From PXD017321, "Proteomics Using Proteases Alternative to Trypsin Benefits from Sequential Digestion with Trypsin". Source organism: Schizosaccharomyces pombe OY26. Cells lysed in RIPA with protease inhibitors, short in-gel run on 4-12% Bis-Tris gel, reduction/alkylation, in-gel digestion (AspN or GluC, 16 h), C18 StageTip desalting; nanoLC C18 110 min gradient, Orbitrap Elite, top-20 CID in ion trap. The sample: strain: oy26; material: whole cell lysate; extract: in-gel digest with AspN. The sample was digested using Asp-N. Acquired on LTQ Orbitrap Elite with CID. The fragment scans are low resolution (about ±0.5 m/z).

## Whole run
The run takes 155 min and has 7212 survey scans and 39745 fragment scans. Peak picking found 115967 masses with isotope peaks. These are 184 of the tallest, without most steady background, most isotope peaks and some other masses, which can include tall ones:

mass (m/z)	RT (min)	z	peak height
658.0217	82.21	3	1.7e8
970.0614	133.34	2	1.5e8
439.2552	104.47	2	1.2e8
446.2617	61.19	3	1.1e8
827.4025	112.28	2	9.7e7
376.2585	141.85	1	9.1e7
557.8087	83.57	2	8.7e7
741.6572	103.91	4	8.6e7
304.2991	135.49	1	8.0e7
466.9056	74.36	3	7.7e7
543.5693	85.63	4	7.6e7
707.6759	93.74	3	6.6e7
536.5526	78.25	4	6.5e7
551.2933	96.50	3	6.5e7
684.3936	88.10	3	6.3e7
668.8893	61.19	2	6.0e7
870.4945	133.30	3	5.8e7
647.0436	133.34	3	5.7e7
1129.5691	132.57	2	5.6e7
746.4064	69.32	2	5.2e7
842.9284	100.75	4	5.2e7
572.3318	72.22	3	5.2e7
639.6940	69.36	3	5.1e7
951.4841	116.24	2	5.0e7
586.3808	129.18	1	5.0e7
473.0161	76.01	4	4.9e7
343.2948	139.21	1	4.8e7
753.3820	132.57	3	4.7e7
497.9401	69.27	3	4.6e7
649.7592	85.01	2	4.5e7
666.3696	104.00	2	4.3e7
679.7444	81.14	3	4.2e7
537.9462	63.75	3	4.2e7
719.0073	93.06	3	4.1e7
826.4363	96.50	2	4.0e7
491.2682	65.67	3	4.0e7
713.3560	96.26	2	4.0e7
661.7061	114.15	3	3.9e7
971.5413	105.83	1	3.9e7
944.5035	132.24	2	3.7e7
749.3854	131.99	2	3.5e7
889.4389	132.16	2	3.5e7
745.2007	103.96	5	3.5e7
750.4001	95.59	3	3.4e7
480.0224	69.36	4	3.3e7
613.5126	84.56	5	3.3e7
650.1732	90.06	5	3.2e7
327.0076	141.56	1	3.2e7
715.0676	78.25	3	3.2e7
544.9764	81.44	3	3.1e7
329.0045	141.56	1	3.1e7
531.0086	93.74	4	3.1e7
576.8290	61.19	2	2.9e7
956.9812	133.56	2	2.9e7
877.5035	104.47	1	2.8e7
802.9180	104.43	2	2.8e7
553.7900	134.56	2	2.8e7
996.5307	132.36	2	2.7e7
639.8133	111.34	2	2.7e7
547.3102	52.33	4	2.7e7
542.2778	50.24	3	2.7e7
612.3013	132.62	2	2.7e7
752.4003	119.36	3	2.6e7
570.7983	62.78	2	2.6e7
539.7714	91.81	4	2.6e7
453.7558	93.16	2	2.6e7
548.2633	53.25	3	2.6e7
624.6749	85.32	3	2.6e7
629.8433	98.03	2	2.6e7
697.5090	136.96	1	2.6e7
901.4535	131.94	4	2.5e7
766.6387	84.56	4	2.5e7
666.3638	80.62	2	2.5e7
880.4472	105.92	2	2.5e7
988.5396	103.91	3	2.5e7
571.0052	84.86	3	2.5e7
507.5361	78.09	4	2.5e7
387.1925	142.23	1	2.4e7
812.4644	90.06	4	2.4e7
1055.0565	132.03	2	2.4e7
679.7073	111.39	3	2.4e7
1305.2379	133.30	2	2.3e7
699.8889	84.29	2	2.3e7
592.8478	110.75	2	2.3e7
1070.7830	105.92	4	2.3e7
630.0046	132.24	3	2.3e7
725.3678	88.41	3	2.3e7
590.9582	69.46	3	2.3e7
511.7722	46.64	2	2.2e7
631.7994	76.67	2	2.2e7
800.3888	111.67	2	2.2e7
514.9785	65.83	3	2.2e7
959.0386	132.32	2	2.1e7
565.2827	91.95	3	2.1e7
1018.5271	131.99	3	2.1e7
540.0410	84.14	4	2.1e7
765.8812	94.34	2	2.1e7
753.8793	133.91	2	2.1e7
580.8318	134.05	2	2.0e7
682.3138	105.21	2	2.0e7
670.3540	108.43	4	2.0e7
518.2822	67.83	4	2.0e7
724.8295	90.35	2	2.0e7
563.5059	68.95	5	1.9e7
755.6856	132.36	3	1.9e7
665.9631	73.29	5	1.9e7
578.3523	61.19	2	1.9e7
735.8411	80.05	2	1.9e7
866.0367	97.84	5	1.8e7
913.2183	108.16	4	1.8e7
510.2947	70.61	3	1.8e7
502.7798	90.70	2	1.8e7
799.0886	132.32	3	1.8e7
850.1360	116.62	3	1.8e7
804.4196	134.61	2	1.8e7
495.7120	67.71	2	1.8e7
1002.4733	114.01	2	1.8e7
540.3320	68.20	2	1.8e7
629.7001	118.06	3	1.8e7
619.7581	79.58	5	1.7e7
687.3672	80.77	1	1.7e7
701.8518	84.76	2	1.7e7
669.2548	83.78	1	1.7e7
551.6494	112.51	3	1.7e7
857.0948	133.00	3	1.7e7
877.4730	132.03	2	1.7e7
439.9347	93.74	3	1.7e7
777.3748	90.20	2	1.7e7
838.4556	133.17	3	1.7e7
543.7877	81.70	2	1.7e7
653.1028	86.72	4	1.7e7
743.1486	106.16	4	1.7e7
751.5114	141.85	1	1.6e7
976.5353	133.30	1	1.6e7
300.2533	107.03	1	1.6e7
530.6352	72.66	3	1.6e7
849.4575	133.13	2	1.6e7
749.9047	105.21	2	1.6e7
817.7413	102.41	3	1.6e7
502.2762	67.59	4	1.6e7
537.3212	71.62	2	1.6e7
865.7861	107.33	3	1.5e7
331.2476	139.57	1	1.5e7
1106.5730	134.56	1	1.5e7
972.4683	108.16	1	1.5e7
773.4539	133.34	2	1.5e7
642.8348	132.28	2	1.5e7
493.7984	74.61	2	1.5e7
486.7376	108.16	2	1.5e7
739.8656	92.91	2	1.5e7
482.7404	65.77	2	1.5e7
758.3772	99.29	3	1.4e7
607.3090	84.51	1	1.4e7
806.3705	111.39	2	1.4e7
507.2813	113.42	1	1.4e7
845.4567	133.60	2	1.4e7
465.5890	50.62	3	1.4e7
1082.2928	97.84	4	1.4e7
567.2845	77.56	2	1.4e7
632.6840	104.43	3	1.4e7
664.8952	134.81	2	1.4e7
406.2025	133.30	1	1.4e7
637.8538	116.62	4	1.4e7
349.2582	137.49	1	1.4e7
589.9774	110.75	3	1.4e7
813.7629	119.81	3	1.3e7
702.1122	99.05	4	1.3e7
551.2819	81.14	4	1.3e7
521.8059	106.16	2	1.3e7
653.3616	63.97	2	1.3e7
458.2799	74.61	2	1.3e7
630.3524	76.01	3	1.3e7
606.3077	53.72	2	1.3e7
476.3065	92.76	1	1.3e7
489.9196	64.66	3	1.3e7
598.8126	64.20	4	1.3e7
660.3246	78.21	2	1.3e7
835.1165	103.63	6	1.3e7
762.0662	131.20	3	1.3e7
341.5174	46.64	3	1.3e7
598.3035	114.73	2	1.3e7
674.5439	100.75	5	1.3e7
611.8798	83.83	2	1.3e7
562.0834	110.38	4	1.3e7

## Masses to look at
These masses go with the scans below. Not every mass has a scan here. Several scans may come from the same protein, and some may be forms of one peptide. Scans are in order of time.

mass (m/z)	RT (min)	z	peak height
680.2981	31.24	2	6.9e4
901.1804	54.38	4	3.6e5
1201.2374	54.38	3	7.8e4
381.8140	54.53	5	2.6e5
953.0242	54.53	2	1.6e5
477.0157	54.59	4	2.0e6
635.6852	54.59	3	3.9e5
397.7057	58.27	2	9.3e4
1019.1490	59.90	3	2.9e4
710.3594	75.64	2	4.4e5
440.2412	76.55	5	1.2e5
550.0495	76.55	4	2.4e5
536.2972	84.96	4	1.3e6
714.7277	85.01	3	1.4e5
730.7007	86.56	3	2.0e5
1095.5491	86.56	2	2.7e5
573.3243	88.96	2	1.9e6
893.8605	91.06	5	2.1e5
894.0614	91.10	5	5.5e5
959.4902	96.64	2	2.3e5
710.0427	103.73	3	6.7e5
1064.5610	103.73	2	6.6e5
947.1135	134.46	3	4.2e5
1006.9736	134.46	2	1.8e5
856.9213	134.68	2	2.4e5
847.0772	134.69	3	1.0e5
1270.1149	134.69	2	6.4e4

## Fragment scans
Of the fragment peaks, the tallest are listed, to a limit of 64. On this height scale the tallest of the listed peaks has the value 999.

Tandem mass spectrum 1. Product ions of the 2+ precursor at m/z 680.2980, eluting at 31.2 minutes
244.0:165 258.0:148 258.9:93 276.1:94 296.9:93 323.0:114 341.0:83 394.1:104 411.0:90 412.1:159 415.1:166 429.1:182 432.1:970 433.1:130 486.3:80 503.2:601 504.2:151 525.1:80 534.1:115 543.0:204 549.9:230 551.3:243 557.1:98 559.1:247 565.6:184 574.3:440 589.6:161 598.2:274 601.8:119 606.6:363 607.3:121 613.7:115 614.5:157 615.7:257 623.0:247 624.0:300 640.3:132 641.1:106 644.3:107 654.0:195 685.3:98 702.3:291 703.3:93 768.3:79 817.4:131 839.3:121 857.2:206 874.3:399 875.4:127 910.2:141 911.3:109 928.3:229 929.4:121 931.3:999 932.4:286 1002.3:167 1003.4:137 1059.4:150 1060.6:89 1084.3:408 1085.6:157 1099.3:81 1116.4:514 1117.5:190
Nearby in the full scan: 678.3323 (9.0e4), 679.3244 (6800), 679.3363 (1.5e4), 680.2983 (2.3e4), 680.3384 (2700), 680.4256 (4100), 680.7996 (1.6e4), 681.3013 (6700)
Best match: DQGGAGGDQAARQE
Probability correct: 99%
Source protein: Protein vip1 (vip1, P87216)
Fragment assignments: 276.1 (y2) | 432.1 (y3) | 503.2 (y4) | 574.3 (y5) | 702.3 (y6) | 817.4 (y7) | 874.3 (y8) | 931.3 (y9) | 1002.3 (y10) | 1059.4 (y11) | 1116.4 (y12) | 244.0 (b2) | 429.1 (b5) | 857.2 (b10) | 928.3 (b11) | 1084.3 (b12) | 606.6 (b13(2+)) | 415.1 (y3-NH3) | 685.3 (y6-NH3) | 341.0 (b4-NH3) | 411.0 (b5-H2O) | 412.1 (b5-NH3) | 525.1 (b7-H2O) | 768.3 (b9-H2O) | 839.3 (b10-H2O) | 910.2 (b11-H2O) | 433.1 (y3 M+1) | 504.2 (y4 M+1) | 703.3 (y6 M+1) | 875.4 (y8 M+1) | 929.4 (b11 M+1) | 932.4 (y9 M+1) | 1117.5 (y12 M+1)

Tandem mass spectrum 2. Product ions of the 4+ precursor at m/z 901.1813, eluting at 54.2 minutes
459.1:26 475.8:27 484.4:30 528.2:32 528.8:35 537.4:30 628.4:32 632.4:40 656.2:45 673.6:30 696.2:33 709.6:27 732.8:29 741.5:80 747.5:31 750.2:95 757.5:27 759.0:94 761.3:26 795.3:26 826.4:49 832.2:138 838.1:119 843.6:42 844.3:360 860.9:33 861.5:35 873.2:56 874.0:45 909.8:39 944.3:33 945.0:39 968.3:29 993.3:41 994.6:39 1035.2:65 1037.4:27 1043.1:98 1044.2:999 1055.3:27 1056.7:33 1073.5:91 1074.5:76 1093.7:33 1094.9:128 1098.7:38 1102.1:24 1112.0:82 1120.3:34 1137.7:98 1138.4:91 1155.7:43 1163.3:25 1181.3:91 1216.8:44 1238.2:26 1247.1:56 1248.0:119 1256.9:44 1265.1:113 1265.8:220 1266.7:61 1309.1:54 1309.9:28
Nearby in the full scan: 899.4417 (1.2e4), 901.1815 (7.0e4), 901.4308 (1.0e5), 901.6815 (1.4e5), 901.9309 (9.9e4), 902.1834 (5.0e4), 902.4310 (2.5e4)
Best match: DAKNQAEGTASPASSTPTAPAEKEPTAPTTESKTTE
Probability correct: 90%
Source protein: Protein vip1 (vip1, P87216)
Fragment assignments: 795.3 (y7) | 1137.7 (y22(2+)) | 1181.3 (y23(2+)) | 1216.8 (y24(2+)) | 1265.1 (y25(2+)) | 628.4 (b6) | 757.5 (b7) | 1073.5 (b11) | 759.0 (b16(2+) or y22(3+)) | 1074.5 (b11 M+1)

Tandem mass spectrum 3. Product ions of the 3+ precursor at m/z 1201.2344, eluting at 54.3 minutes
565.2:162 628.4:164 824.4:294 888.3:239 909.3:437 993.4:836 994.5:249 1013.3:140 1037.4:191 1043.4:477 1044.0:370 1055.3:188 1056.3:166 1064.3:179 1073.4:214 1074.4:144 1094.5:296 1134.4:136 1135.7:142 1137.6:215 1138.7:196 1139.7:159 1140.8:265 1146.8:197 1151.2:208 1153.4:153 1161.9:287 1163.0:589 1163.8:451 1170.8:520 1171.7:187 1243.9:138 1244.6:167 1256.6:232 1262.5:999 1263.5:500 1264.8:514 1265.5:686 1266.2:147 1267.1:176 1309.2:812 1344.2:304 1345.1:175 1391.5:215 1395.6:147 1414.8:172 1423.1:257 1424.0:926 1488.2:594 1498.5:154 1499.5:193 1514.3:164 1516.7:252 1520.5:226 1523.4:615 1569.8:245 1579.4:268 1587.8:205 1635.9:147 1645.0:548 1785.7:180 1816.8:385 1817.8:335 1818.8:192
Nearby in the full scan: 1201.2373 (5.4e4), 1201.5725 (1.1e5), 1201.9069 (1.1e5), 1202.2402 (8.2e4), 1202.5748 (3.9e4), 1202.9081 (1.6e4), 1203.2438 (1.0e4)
The same neutral mass as scan 2, in a different charge state and at about the same time. Shared peaks include that scan's b6, b11, y22(2+) and y25(2+).
Best match: DAKNQAEGTASPASSTPTAPAEKEPTAPTTESKTTE
Probability correct: 90%
Source protein: Protein vip1 (vip1, P87216)
Fragment assignments: 565.2 (y5) | 993.4 (y9) | 1064.3 (y10) | 1262.5 (y12) | 1391.5 (y13) | 1816.8 (y17) | 1043.4 (y20(2+)) | 1094.5 (y21(2+)) | 1137.6 (y22(2+)) | 1265.5 (y25(2+)) | 1344.2 (y27(2+)) | 1423.1 (y29(2+)) | 1523.4 (y31(2+)) | 1163.0 (y35(3+)) | 628.4 (b6) | 1073.4 (b11) | 1516.7 (b16) | 1785.7 (b19) | 1170.8 (b24(2+)) | 1013.3 (b31(3+)) | 1244.6 (y12-H2O) | 1514.3 (y31-H2O(2+)) | 1055.3 (b11-H2O) | 1153.4 (b12-NH3) | 1499.5 (b16-NH3) | 994.5 (y9 M+1) | 1074.4 (b11 M+1) | 1263.5 (y12 M+1) | 1817.8 (y17 M+1)

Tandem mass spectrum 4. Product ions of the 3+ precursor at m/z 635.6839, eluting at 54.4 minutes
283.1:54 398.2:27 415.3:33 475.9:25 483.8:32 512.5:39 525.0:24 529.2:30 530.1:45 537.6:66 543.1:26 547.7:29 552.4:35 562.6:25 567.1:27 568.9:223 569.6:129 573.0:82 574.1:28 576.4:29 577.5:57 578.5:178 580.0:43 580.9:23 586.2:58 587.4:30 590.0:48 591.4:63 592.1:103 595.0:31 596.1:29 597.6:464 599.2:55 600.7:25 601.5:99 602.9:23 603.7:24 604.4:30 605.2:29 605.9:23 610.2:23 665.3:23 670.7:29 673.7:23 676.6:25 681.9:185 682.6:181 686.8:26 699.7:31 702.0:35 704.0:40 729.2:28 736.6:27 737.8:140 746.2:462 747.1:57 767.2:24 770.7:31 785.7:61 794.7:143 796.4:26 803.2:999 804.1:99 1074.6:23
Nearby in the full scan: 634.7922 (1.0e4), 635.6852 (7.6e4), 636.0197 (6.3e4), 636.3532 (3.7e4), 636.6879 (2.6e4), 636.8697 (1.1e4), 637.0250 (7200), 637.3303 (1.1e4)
Best match: DGKNQLLGIHNEARRLA
Probability correct: 90%
Source protein: Protein vip1 (vip1, P87216)
Fragment assignments: 483.8 (y8(2+)) | 568.9 (y10(2+)) | 681.9 (y12(2+)) | 746.2 (y13(2+)) | 803.2 (y14(2+)) | 578.5 (y15(3+)) | 597.6 (y16(3+)) | 543.1 (b5) | 737.8 (y13-NH3(2+))

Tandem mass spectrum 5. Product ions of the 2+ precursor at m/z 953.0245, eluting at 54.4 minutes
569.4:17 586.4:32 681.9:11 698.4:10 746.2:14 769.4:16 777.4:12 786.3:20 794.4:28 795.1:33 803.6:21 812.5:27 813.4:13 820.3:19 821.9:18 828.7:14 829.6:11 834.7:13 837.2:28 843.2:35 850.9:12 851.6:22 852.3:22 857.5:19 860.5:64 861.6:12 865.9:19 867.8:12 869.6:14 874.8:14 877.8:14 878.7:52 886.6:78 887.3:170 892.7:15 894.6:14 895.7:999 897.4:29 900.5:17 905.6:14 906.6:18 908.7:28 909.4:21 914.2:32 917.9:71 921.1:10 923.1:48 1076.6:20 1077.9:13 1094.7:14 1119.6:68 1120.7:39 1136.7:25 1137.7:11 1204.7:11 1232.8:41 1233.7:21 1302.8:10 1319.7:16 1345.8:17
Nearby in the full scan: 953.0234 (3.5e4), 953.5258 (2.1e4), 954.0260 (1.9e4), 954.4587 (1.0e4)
Best match: DGKNQLLGIHNEARRLA
Probability correct: 99%
Source protein: Protein vip1 (vip1, P87216)
Fragment assignments: 586.4 (y5) | 1136.7 (y10) | 895.7 (y16(2+)) | 1076.6 (b10) | 812.5 (y7-NH3) | 1119.6 (y10-NH3) | 1232.8 (y11-NH3) | 887.3 (y16-NH3(2+)) | 813.4 (y7-NH3 M+1) | 1120.7 (y10-NH3 M+1) | 1137.7 (y10 M+1) | 1233.7 (y11-NH3 M+1)

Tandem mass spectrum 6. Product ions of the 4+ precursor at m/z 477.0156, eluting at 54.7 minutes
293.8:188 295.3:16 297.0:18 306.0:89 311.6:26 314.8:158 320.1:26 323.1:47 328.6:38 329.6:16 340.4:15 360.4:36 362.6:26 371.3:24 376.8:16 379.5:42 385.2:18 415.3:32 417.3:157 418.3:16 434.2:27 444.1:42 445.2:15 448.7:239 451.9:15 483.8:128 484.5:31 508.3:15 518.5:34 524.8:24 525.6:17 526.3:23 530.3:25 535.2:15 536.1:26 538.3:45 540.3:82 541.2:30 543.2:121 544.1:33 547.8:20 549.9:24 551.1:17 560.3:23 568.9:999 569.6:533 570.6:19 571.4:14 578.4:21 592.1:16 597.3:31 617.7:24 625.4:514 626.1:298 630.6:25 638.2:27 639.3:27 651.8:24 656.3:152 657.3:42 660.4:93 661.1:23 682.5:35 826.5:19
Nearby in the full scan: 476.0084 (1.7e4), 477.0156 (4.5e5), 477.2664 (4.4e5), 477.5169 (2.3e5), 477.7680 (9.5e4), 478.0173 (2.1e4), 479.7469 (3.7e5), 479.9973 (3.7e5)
The same neutral mass as scan 4, in a different charge state and at about the same time. Shared peaks include that scan's b5, y8(2+) and y10(2+).
Best match: DGKNQLLGIHNEARRLA
Probability correct: 99%
Source protein: Protein vip1 (vip1, P87216)
Fragment assignments: 293.8 (y5(2+)) | 483.8 (y8(2+)) | 540.3 (y9(2+)) | 568.9 (y10(2+)) | 625.4 (y11(2+)) | 417.3 (y11(3+)) | 543.2 (b5) | 656.3 (b6) | 660.4 (b12(2+)) | 544.1 (b5 M+1) | 657.3 (b6 M+1)

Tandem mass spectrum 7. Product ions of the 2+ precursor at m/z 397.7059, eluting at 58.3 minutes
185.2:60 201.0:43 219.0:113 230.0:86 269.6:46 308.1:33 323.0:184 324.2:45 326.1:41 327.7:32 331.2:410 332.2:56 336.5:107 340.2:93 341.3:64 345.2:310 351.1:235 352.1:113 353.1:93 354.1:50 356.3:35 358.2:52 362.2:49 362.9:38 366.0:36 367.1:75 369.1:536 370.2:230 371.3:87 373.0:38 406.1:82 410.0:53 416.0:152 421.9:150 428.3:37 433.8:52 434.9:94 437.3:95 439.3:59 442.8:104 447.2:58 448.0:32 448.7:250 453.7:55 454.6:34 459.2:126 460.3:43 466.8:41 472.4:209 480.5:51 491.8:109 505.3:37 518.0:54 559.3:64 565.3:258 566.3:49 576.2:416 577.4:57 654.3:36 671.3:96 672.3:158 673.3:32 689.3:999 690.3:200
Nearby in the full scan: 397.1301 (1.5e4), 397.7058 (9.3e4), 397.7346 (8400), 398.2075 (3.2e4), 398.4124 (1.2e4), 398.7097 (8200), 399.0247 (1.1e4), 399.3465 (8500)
Best match: DNKFAIS
Probability correct: 98%
Source protein: Protein vip1 (vip1, P87216)
Fragment assignments: 219.0 (y2) | 437.3 (y4) | 565.3 (y5) | 230.0 (b2) | 358.2 (b3) | 505.3 (b4) | 576.2 (b5) | 689.3 (b6) | 345.2 (b6(2+)) | 331.2 (y6-H2O(2+)) | 340.2 (b3-H2O) | 559.3 (b5-NH3) | 671.3 (b6-H2O) | 672.3 (b6-NH3) | 566.3 (y5 M+1) | 577.4 (b5 M+1) | 673.3 (b6-NH3 M+1) | 690.3 (b6 M+1)

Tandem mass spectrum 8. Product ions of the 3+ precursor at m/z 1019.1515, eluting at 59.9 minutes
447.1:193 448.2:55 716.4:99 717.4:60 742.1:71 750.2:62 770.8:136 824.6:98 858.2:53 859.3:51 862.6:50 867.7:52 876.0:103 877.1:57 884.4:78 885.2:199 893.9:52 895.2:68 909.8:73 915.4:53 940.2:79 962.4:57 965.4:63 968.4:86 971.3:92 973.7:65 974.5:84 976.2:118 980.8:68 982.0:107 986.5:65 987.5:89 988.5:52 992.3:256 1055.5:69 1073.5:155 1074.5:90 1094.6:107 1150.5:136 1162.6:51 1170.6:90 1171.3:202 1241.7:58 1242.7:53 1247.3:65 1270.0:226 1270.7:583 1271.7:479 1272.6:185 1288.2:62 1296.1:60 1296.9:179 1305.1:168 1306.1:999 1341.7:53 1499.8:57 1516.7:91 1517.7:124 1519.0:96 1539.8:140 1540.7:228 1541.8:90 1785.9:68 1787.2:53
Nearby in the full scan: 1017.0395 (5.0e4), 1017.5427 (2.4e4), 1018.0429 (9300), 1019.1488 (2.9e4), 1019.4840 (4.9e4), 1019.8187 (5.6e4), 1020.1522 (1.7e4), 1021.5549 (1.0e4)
Relative to scan 3, this peptide measures about 546.25 Da lighter. The peaks in common include scan 3's b11, b16 and b19. Shifted by that mass, divided by the ion's charge: scan 3's y9 to 447.1 (y4 here), y12 to 716.4 (y7 here), y17 to 1270.7 (y12 here), y25(2+) to 992.3 (y20(2+) here).
Best match: DAKNQAEGTASPASSTPTAPAEKEPTAPTTE
Probability correct: 90%
Source protein: Protein vip1 (vip1, P87216)
Fragment assignments: 447.1 (y4) | 716.4 (y7) | 1270.7 (y12) | 1341.7 (y13) | 1539.8 (y15) | 770.8 (y15(2+)) | 992.3 (y20(2+)) | 1150.5 (y24(2+)) | 915.4 (b9) | 986.5 (b10) | 1073.5 (b11) | 1516.7 (b16) | 1785.9 (b19) | 1270.0 (b26(2+)) | 1306.1 (y27-NH3(2+)) | 1055.5 (b11-H2O) | 1499.8 (b16-NH3) | 968.4 (b10-H2O or b21-H2O(2+)) | 1170.6 (b12 or b24(2+)) | 1305.1 (b27(2+) or y27-H2O(2+)) | 448.2 (y4 M+1) | 717.4 (y7 M+1) | 1074.5 (b11 M+1) | 1271.7 (y12 M+1)

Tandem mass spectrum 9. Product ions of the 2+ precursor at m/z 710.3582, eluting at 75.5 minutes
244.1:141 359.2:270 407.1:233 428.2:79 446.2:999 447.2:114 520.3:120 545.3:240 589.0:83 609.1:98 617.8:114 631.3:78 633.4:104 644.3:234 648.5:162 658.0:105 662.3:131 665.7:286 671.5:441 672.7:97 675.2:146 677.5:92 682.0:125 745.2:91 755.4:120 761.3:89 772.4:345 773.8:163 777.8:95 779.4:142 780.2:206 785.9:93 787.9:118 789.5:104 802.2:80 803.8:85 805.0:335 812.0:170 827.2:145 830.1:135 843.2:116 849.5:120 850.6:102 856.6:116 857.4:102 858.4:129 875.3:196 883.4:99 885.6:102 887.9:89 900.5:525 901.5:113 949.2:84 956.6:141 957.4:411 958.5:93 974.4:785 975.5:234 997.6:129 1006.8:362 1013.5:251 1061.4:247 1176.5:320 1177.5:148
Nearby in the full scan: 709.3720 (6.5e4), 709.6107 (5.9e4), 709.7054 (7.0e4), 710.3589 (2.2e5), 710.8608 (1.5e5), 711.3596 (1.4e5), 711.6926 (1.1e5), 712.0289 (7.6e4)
Best match: DQYLQQVVSPDK
Probability correct: 99%
Source protein: Methylenetetrahydrofolate dehydrogenase [NAD(+)] (mtd1, Q9P786)
Fragment assignments: 359.2 (y3) | 446.2 (y4) | 545.3 (y5) | 644.3 (y6) | 772.4 (y7) | 900.5 (y8) | 1013.5 (y9) | 1176.5 (y10) | 407.1 (b3) | 520.3 (b4) | 974.4 (b8) | 1061.4 (b9) | 428.2 (y4-H2O) | 755.4 (y7-NH3) | 883.4 (y8-NH3) | 631.3 (b5-NH3) | 858.4 (b7-NH3) | 244.1 (b2 or y2-H2O) | 447.2 (y4 M+1) | 901.5 (y8 M+1) | 975.5 (b8 M+1) | 1177.5 (y10 M+1)

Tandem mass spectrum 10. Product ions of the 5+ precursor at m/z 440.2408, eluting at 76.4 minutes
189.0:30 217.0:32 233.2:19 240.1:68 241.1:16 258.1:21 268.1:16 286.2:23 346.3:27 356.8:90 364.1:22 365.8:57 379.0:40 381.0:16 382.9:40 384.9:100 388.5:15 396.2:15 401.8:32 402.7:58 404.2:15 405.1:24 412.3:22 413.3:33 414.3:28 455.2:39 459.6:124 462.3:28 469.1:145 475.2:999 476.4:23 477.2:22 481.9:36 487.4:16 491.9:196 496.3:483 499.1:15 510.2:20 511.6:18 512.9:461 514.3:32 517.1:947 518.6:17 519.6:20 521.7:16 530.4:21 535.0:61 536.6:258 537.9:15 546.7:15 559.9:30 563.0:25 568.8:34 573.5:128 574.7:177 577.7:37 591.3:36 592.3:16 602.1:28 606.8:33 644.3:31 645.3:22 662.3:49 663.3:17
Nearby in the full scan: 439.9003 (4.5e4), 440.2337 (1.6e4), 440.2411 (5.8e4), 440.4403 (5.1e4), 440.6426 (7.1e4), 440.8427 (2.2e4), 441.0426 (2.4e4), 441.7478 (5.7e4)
Best match: DTFLNAIEGHGKKIIKFEH
Probability correct: 99%
Source protein: Enoyl-[acyl-carrier-protein] reductase, mitochondrial (etr1, Q10488)
Fragment assignments: 475.2 (y12(3+)) | 512.9 (y13(3+)) | 536.6 (y14(3+)) | 574.7 (y15(3+)) | 217.0 (b2) | 364.1 (b3) | 591.3 (b5) | 662.3 (b6) | 469.1 (y12-H2O(3+)) | 573.5 (b5-H2O) | 592.3 (b5 M+1) | 663.3 (b6 M+1)

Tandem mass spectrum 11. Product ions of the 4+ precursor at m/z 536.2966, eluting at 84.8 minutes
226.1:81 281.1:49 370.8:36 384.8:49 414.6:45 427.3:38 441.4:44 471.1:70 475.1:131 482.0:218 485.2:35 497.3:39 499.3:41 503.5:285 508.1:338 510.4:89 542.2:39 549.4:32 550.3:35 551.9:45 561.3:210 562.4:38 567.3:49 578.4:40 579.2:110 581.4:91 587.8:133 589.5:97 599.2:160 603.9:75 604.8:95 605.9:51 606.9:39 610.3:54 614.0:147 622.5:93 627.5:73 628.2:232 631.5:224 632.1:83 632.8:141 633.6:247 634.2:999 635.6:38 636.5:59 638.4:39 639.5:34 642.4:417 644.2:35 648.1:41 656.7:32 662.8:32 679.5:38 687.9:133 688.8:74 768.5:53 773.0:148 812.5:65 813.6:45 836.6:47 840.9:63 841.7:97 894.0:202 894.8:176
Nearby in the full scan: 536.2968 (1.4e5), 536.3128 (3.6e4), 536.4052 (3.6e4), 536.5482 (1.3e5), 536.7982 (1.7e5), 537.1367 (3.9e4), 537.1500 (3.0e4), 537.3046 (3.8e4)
Best match: DKPRSAIISELLSRGYHLS
Probability correct: 99%
Source protein: Protein vip1 (vip1, P87216)
Fragment assignments: 587.8 (y10(2+)) | 631.5 (y11(2+)) | 687.9 (y12(2+)) | 497.3 (b4) | 768.5 (b7) | 812.5 (b15(2+)) | 894.0 (b16(2+)) | 642.4 (b17(3+)) | 622.5 (y11-H2O(2+)) | 226.1 (b2-H2O) | 567.3 (b5-NH3)

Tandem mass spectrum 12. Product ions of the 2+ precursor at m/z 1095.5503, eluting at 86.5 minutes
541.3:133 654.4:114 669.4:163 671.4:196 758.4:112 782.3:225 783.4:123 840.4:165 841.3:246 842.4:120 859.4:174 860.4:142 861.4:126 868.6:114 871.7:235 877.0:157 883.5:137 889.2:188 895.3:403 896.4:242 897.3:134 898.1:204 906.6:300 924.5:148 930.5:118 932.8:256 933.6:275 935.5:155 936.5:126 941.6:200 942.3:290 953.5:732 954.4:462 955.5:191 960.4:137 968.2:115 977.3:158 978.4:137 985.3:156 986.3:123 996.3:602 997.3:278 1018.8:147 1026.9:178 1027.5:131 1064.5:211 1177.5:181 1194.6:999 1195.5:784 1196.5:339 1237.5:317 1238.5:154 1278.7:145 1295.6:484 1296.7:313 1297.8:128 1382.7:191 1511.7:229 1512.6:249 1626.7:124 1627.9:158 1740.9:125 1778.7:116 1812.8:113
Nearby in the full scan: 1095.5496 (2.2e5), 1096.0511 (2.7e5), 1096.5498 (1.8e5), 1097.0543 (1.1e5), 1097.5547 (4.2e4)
Best match: DALLGQNKIQITSEDGGAASTT
Probability correct: 99%
Source protein: Protein vip1 (vip1, P87216)
Fragment assignments: 895.3 (y10) | 996.3 (y11) | 1237.5 (y13) | 840.4 (b8) | 953.5 (b9) | 1194.6 (b11) | 1295.6 (b12) | 1382.7 (b13) | 1511.7 (b14) | 1626.7 (b15) | 1740.9 (b17) | 906.6 (b18(2+)) | 935.5 (b9-H2O) | 1064.5 (b10-NH3) | 1177.5 (b11-NH3) | 1278.7 (b12-NH3) | 896.4 (y10 M+1) | 954.4 (b9 M+1) | 997.3 (y11 M+1) | 1195.5 (b11 M+1) | 1238.5 (y13 M+1) | 1296.7 (b12 M+1) | 1512.6 (b14 M+1)

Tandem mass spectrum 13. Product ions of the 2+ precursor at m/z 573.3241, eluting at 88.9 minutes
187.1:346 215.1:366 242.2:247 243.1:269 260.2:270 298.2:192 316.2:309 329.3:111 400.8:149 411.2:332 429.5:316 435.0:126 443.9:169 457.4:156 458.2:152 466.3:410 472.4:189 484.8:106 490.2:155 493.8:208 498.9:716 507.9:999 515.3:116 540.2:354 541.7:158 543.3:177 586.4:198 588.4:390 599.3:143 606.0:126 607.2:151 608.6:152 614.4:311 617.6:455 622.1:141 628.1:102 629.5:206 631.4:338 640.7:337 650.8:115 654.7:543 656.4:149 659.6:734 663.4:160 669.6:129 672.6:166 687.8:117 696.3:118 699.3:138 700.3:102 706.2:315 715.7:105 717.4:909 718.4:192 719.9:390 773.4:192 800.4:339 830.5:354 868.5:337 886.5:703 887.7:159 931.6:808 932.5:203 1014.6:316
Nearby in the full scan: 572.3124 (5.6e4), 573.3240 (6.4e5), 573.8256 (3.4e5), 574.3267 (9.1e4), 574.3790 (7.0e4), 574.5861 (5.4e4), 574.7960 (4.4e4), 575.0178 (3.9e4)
Best match: DVTLEKSIQL
Probability correct: 99%
Source protein: Protein vip1 (vip1, P87216)
Fragment assignments: 260.2 (y2) | 588.4 (y5) | 717.4 (y6) | 830.5 (y7) | 931.6 (y8) | 466.3 (y8(2+)) | 215.1 (b2) | 316.2 (b3) | 773.4 (b7) | 886.5 (b8) | 1014.6 (b9) | 507.9 (b9(2+)) | 242.2 (y2-H2O) | 298.2 (b3-H2O) | 411.2 (b4-H2O) | 540.2 (b5-H2O) | 868.5 (b8-H2O) | 187.1 (a2) | 718.4 (y6 M+1) | 887.7 (b8 M+1) | 932.5 (y8 M+1)

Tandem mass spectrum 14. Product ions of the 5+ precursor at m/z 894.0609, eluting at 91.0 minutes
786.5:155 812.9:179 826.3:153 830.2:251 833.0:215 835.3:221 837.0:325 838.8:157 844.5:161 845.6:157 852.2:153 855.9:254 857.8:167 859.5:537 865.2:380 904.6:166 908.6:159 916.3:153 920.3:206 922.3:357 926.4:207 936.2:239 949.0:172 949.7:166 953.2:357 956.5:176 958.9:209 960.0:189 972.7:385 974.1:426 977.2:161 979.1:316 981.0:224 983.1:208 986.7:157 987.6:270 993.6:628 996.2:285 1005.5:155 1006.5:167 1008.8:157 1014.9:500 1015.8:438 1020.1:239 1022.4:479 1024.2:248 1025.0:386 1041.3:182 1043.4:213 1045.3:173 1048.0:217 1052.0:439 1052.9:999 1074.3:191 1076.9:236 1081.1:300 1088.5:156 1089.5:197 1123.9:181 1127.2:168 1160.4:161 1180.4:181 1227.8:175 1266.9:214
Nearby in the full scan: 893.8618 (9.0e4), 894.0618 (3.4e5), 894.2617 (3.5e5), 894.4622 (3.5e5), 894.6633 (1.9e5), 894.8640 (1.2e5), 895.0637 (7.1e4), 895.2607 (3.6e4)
Best match: DFFSFC[Carbamidomethyl]GKVSNISTEKSGETQTAKIQFERPSATKTALLLQ isolated at M+1
Probability correct: 90%
Source protein: Protein vip1 (vip1, P87216)
Fragment assignments: 786.5 (y7) | 1088.5 (b9)

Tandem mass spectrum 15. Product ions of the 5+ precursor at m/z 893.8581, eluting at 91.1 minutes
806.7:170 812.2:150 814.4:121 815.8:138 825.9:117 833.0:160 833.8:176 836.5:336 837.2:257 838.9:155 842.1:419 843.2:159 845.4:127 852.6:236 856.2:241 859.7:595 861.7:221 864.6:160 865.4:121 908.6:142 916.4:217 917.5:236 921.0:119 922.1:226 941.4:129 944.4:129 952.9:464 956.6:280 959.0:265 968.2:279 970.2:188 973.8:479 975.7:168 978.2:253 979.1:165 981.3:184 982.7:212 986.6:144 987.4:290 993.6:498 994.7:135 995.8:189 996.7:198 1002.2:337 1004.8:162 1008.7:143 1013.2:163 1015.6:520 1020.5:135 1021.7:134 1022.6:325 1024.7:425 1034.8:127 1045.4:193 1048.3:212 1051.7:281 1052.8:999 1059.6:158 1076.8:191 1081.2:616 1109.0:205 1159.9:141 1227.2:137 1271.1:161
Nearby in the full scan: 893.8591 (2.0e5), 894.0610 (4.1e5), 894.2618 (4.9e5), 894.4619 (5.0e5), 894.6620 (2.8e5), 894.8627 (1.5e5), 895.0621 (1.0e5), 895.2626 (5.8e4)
Best match: DFFSFC[Carbamidomethyl]GKVSNISTEKSGETQTAKIQFERPSATKTALLLQ
Probability correct: 80%
Source protein: Protein vip1 (vip1, P87216), if the peptide is right
Fragment assignments: none made

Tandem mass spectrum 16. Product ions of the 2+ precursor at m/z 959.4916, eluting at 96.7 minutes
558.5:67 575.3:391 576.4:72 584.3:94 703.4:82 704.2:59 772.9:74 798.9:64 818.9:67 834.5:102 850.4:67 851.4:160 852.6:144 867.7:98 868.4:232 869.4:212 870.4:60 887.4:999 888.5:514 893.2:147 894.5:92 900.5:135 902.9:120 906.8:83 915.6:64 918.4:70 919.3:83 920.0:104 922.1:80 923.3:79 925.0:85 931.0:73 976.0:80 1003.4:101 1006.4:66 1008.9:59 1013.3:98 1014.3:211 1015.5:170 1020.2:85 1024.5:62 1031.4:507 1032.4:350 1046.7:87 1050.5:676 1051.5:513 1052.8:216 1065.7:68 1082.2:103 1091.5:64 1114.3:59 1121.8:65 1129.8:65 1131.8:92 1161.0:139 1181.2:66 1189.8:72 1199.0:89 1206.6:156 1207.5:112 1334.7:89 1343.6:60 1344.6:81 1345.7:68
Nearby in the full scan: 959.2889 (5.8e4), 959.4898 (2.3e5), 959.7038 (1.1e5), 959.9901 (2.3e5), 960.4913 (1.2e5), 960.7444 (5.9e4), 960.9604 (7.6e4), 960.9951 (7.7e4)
Best match: DINQIQGVYPSKPPFTN
Probability correct: 90%
Source protein: Enoyl-[acyl-carrier-protein] reductase, mitochondrial (etr1, Q10488)
Fragment assignments: 575.3 (y5) | 703.4 (y6) | 887.4 (y8) | 1050.5 (y9) | 1206.6 (y11) | 1334.7 (y12) | 584.3 (b5) | 868.4 (b8) | 1031.4 (b9) | 1343.6 (b12) | 850.4 (b8-H2O) | 851.4 (b8-NH3) | 576.4 (y5 M+1) | 888.5 (y8 M+1) | 1032.4 (b9 M+1) | 1051.5 (y9 M+1) | 1207.5 (y11 M+1)

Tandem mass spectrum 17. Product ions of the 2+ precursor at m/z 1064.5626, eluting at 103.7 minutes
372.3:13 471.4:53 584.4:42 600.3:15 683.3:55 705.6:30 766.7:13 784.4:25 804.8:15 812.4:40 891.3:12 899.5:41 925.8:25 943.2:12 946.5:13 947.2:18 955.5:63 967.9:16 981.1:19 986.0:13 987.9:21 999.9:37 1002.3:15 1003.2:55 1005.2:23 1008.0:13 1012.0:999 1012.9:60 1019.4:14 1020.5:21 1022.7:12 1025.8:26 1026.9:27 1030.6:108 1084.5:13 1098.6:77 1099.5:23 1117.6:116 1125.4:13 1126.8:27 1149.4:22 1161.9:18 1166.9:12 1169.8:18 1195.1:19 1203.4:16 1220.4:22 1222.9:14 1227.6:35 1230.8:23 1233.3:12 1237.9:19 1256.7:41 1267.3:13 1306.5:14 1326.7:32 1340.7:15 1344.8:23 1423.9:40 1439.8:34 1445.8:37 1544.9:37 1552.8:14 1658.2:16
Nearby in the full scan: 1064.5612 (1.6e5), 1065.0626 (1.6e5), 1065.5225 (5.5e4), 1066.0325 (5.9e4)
Best match: [Acetyl]-SNQVIVTNISPEVTEKQIS
Probability correct: 99%
Source protein: Protein vip1 (vip1, P87216)
Fragment assignments: 705.6 (y6) | 1030.6 (y9) | 1117.6 (y10) | 1230.8 (y11) | 1344.8 (y12) | 1445.8 (y13) | 1544.9 (y14) | 471.4 (b4) | 584.4 (b5) | 683.3 (b6) | 784.4 (b7) | 1098.6 (b10) | 1423.9 (b13) | 1012.0 (b18(2+)) | 1326.7 (y12-H2O)

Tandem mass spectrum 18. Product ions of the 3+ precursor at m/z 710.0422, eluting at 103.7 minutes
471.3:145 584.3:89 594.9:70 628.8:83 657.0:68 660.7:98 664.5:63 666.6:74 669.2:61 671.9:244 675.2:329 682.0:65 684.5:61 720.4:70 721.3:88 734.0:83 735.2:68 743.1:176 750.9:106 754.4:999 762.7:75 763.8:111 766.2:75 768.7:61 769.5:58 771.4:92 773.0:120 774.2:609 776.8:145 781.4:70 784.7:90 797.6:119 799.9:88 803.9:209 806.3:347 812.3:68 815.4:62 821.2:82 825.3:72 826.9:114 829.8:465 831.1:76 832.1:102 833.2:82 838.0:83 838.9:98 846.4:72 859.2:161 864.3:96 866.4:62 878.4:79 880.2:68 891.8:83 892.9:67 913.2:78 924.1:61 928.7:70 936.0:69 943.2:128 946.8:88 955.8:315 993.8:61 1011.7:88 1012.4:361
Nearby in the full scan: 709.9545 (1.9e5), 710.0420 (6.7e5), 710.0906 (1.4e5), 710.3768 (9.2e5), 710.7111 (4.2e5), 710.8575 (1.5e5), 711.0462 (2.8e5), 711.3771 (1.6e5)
The same neutral mass as scan 17, in a different charge state and at about the same time. Shared peaks include that scan's b4, b5 and b18(2+).
Best match: [Acetyl]-SNQVIVTNISPEVTEKQIS
Probability correct: 90%
Source protein: Protein vip1 (vip1, P87216)
Fragment assignments: 773.0 (y14(2+)) | 829.8 (y15(2+)) | 943.2 (y17(2+)) | 471.3 (b4) | 584.3 (b5) | 1011.7 (b9) | 891.8 (b16(2+)) | 955.8 (b17(2+)) | 1012.4 (b18(2+))

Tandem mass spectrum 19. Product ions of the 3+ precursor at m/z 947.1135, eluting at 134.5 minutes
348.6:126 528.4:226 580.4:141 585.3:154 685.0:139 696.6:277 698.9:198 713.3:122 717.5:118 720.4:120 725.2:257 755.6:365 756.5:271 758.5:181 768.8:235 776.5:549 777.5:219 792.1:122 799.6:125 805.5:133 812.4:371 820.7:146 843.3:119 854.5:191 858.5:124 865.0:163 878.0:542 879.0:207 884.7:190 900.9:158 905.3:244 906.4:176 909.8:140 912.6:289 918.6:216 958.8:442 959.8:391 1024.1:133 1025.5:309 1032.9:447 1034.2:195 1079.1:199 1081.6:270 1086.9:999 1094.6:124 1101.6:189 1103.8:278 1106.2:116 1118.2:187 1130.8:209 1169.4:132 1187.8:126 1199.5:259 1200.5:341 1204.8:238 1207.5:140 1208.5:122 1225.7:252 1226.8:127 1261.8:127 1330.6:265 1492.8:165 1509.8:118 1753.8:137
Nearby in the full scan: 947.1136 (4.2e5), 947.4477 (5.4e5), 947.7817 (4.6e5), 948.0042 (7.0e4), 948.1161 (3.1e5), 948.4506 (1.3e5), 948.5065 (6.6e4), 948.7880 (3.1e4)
Best match: DAIVEANNDPSVNGIMIYFPVFNDGQ
Probability correct: 90%
Source protein: Methylenetetrahydrofolate dehydrogenase [NAD(+)] (mtd1, Q9P786)
Fragment assignments: 580.4 (y5) | 776.5 (y7) | 1086.9 (y9) | 1199.5 (y10) | 1330.6 (y11) | 528.4 (b5) | 713.3 (b7) | 1225.7 (b12) | 698.9 (b14(2+)) | 1509.8 (b15) | 755.6 (b15(2+)) | 1753.8 (b17) | 958.8 (b18(2+)) | 1032.9 (b19(2+)) | 1130.8 (b21(2+)) | 758.5 (y7-H2O) | 777.5 (y7 M+1) | 1226.8 (b12 M+1)

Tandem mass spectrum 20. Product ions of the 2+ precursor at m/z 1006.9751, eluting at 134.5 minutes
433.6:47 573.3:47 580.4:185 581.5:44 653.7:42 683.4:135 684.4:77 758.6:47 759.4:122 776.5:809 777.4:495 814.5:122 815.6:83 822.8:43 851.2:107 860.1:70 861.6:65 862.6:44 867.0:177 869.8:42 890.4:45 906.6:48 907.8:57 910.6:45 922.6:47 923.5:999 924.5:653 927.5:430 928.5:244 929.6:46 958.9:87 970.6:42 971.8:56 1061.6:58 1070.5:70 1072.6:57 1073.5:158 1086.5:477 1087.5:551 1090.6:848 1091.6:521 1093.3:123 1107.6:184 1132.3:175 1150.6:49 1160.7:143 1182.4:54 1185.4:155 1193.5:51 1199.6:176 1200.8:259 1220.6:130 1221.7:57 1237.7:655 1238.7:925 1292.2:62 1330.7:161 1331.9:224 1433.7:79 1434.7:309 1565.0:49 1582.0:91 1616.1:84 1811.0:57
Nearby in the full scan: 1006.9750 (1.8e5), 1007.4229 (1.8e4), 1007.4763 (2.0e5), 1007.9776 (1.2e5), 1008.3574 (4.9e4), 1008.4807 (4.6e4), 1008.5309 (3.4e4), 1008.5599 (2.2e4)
Against scan 19, this peptide measures about 826.38 Da lighter. The peaks in common include that scan's y5, y7, y9, y10 and y11. Shifted by that mass: that scan's b15 to 683.4 (b7 here), b17 to 927.5 (b9 here).
Best match: DPSVNGIMIYFPVFNDGQ
Probability correct: 90%
Source protein: Methylenetetrahydrofolate dehydrogenase [NAD(+)] (mtd1, Q9P786)
Fragment assignments: 580.4 (y5) | 776.5 (y7) | 923.5 (y8) | 1086.5 (y9) | 1199.6 (y10) | 1330.7 (y11) | 683.4 (b7) | 814.5 (b8) | 927.5 (b9) | 1090.6 (b10) | 1237.7 (b11) | 1433.7 (b13) | 759.4 (y7-NH3) | 910.6 (b9-NH3) | 1072.6 (b10-H2O) | 1073.5 (b10-NH3) | 1220.6 (b11-NH3) | 581.5 (y5 M+1) | 684.4 (b7 M+1) | 777.4 (y7 M+1) | 815.6 (b8 M+1) | 924.5 (y8 M+1) | 928.5 (b9 M+1) | 1091.6 (b10 M+1) | 1221.7 (b11-NH3 M+1)

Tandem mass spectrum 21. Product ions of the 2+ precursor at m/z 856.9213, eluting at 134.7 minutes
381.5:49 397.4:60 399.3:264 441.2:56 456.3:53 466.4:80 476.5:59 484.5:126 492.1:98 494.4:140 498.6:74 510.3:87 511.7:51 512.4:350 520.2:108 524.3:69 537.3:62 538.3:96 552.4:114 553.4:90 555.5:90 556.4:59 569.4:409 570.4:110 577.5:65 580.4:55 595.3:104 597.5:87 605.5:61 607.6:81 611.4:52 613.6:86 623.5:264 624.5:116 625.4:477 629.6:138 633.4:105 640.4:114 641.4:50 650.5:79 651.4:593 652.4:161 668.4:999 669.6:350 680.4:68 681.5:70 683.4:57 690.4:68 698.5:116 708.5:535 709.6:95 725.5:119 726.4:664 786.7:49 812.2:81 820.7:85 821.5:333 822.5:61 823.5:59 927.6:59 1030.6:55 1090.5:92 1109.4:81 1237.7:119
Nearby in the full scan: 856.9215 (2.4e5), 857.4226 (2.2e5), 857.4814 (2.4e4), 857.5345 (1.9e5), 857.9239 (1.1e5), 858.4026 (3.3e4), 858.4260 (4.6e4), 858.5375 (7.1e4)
Against scan 20, the neutral mass is about 300.11 Da lighter. Recurring here: that scan's b7, b9, b10 and b11. Shifted by that mass: scan 20's y7 to 476.5 (y4 here), y8 to 623.5 (y5 here), y11 to 1030.6 (y8 here).
Best match: DPSVNGIMIYFPVFN
Probability correct: 85%
Source protein: Methylenetetrahydrofolate dehydrogenase [NAD(+)] (mtd1, Q9P786)
Fragment assignments: 476.5 (y4) | 623.5 (y5) | 1030.6 (y8) | 399.3 (b4) | 683.4 (b7) | 927.6 (b9) | 1090.5 (b10) | 1237.7 (b11) | 605.5 (y5-H2O) | 552.4 (b6-H2O) | 624.5 (y5 M+1)

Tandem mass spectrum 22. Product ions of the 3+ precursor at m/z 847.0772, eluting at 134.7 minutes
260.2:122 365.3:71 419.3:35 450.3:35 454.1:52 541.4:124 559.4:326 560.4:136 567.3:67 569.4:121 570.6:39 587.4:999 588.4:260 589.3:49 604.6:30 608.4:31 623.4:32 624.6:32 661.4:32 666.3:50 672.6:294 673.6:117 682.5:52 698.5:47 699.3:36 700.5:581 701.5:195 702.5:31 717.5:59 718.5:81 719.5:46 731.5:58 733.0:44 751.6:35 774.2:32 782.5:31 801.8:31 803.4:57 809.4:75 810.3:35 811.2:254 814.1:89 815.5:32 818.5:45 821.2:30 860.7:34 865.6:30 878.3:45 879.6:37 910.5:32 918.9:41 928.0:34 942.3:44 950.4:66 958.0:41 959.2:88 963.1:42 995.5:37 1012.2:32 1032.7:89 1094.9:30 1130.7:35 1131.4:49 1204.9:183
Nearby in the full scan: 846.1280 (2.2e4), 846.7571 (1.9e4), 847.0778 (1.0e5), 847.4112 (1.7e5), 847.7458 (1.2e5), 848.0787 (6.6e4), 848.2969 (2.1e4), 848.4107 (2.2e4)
Relative to scan 19, the neutral mass is about 300.11 Da lighter. Shared peaks include scan 19's b18(2+), b19(2+) and b21(2+).
Best match: DAIVEANNDPSVNGIMIYFPVFN
Probability correct: 60%
Source protein: Methylenetetrahydrofolate dehydrogenase [NAD(+)] (mtd1, Q9P786), if the peptide is right
Fragment assignments: 623.4 (y5) | 942.3 (b9) | 959.2 (b18(2+)) | 1032.7 (b19(2+)) | 1130.7 (b21(2+)) | 809.4 (b8-H2O)

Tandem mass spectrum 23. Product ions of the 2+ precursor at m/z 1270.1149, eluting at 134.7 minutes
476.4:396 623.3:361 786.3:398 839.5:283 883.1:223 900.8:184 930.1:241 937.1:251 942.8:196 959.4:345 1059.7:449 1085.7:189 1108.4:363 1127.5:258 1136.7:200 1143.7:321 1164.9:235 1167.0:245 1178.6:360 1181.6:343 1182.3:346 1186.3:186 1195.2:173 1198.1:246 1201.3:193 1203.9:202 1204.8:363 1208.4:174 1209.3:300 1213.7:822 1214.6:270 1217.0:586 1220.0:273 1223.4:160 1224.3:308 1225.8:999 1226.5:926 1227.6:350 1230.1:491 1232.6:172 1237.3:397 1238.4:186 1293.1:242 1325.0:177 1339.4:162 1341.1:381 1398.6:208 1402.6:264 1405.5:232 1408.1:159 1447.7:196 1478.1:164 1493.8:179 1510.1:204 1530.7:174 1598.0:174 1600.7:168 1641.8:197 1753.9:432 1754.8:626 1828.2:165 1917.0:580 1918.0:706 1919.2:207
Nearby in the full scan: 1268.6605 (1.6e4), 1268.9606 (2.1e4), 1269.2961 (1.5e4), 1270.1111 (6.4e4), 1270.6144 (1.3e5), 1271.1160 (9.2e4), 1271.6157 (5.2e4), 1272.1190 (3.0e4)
Compared with scan 19, this peptide measures about 300.10 Da lighter. Shared peaks include that scan's b12 and b17. Moved by the same mass: that scan's y7 to 476.4 (y4 here), y9 to 786.3 (y6 here).
Best match: DAIVEANNDPSVNGIMIYFPVFN
Probability correct: 90%
Source protein: Methylenetetrahydrofolate dehydrogenase [NAD(+)] (mtd1, Q9P786)
Fragment assignments: 476.4 (y4) | 623.3 (y5) | 786.3 (y6) | 1143.7 (y9) | 1598.0 (y14) | 1225.8 (b12) | 1753.9 (b17) | 1917.0 (b18) | 1918.0 (b18 M+1)

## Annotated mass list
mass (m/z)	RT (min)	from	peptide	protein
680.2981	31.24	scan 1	DQGGAGGDQAARQE	vip1
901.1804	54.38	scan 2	DAKNQAEGTASPASSTPTAPAEKEPTAPTTESKTTE	vip1
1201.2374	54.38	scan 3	DAKNQAEGTASPASSTPTAPAEKEPTAPTTESKTTE	vip1
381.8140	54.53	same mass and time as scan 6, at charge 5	DGKNQLLGIHNEARRLA	vip1
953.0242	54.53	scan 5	DGKNQLLGIHNEARRLA	vip1
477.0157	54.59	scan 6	DGKNQLLGIHNEARRLA	vip1
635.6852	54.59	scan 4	DGKNQLLGIHNEARRLA	vip1
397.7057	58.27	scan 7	DNKFAIS	vip1
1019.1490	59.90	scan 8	DAKNQAEGTASPASSTPTAPAEKEPTAPTTE	vip1
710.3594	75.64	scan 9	DQYLQQVVSPDK	mtd1
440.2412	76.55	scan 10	DTFLNAIEGHGKKIIKFEH	etr1
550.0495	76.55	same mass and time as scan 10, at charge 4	DTFLNAIEGHGKKIIKFEH	etr1
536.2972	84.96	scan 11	DKPRSAIISELLSRGYHLS	vip1
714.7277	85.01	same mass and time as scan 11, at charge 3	DKPRSAIISELLSRGYHLS	vip1
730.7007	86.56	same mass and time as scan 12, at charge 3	DALLGQNKIQITSEDGGAASTT	vip1
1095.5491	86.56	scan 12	DALLGQNKIQITSEDGGAASTT	vip1
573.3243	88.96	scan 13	DVTLEKSIQL	vip1
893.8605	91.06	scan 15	DFFSFC[Carbamidomethyl]GKVSNISTEKSGETQTAKIQFERPSATKTALLLQ (uncertain)	vip1, if the peptide is right
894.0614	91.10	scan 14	DFFSFC[Carbamidomethyl]GKVSNISTEKSGETQTAKIQFERPSATKTALLLQ isolated at M+1	vip1
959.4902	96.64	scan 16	DINQIQGVYPSKPPFTN	etr1
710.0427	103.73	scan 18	[Acetyl]-SNQVIVTNISPEVTEKQIS	vip1
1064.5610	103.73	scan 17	[Acetyl]-SNQVIVTNISPEVTEKQIS	vip1
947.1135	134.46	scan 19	DAIVEANNDPSVNGIMIYFPVFNDGQ	mtd1
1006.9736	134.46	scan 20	DPSVNGIMIYFPVFNDGQ	mtd1
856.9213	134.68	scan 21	DPSVNGIMIYFPVFN	mtd1
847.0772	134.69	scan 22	DAIVEANNDPSVNGIMIYFPVFN (uncertain)	mtd1, if the peptide is right
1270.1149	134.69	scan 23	DAIVEANNDPSVNGIMIYFPVFN	mtd1

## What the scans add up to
- Scans 1, 2, 3, 4, 5, 6, 7, 8, 11, 12, 13, 14, 17 and 18: 10 peptides of Protein vip1 (vip1, P87216). These scans cover residues 2-125, 163-169 and 205-257 of its 257 residues. Scan 15 may belong here too.
- Scans 9, 19, 20, 21 and 23: 5 peptides of Methylenetetrahydrofolate dehydrogenase [NAD(+)] (mtd1, Q9P786). These scans cover residues 83-120 of its 320 residues. Scan 22 may belong here too.
- Scans 10 and 16: 2 peptides of Enoyl-[acyl-carrier-protein] reductase, mitochondrial (etr1, Q10488). These scans cover residues 64-80 and 354-372 of its 372 residues.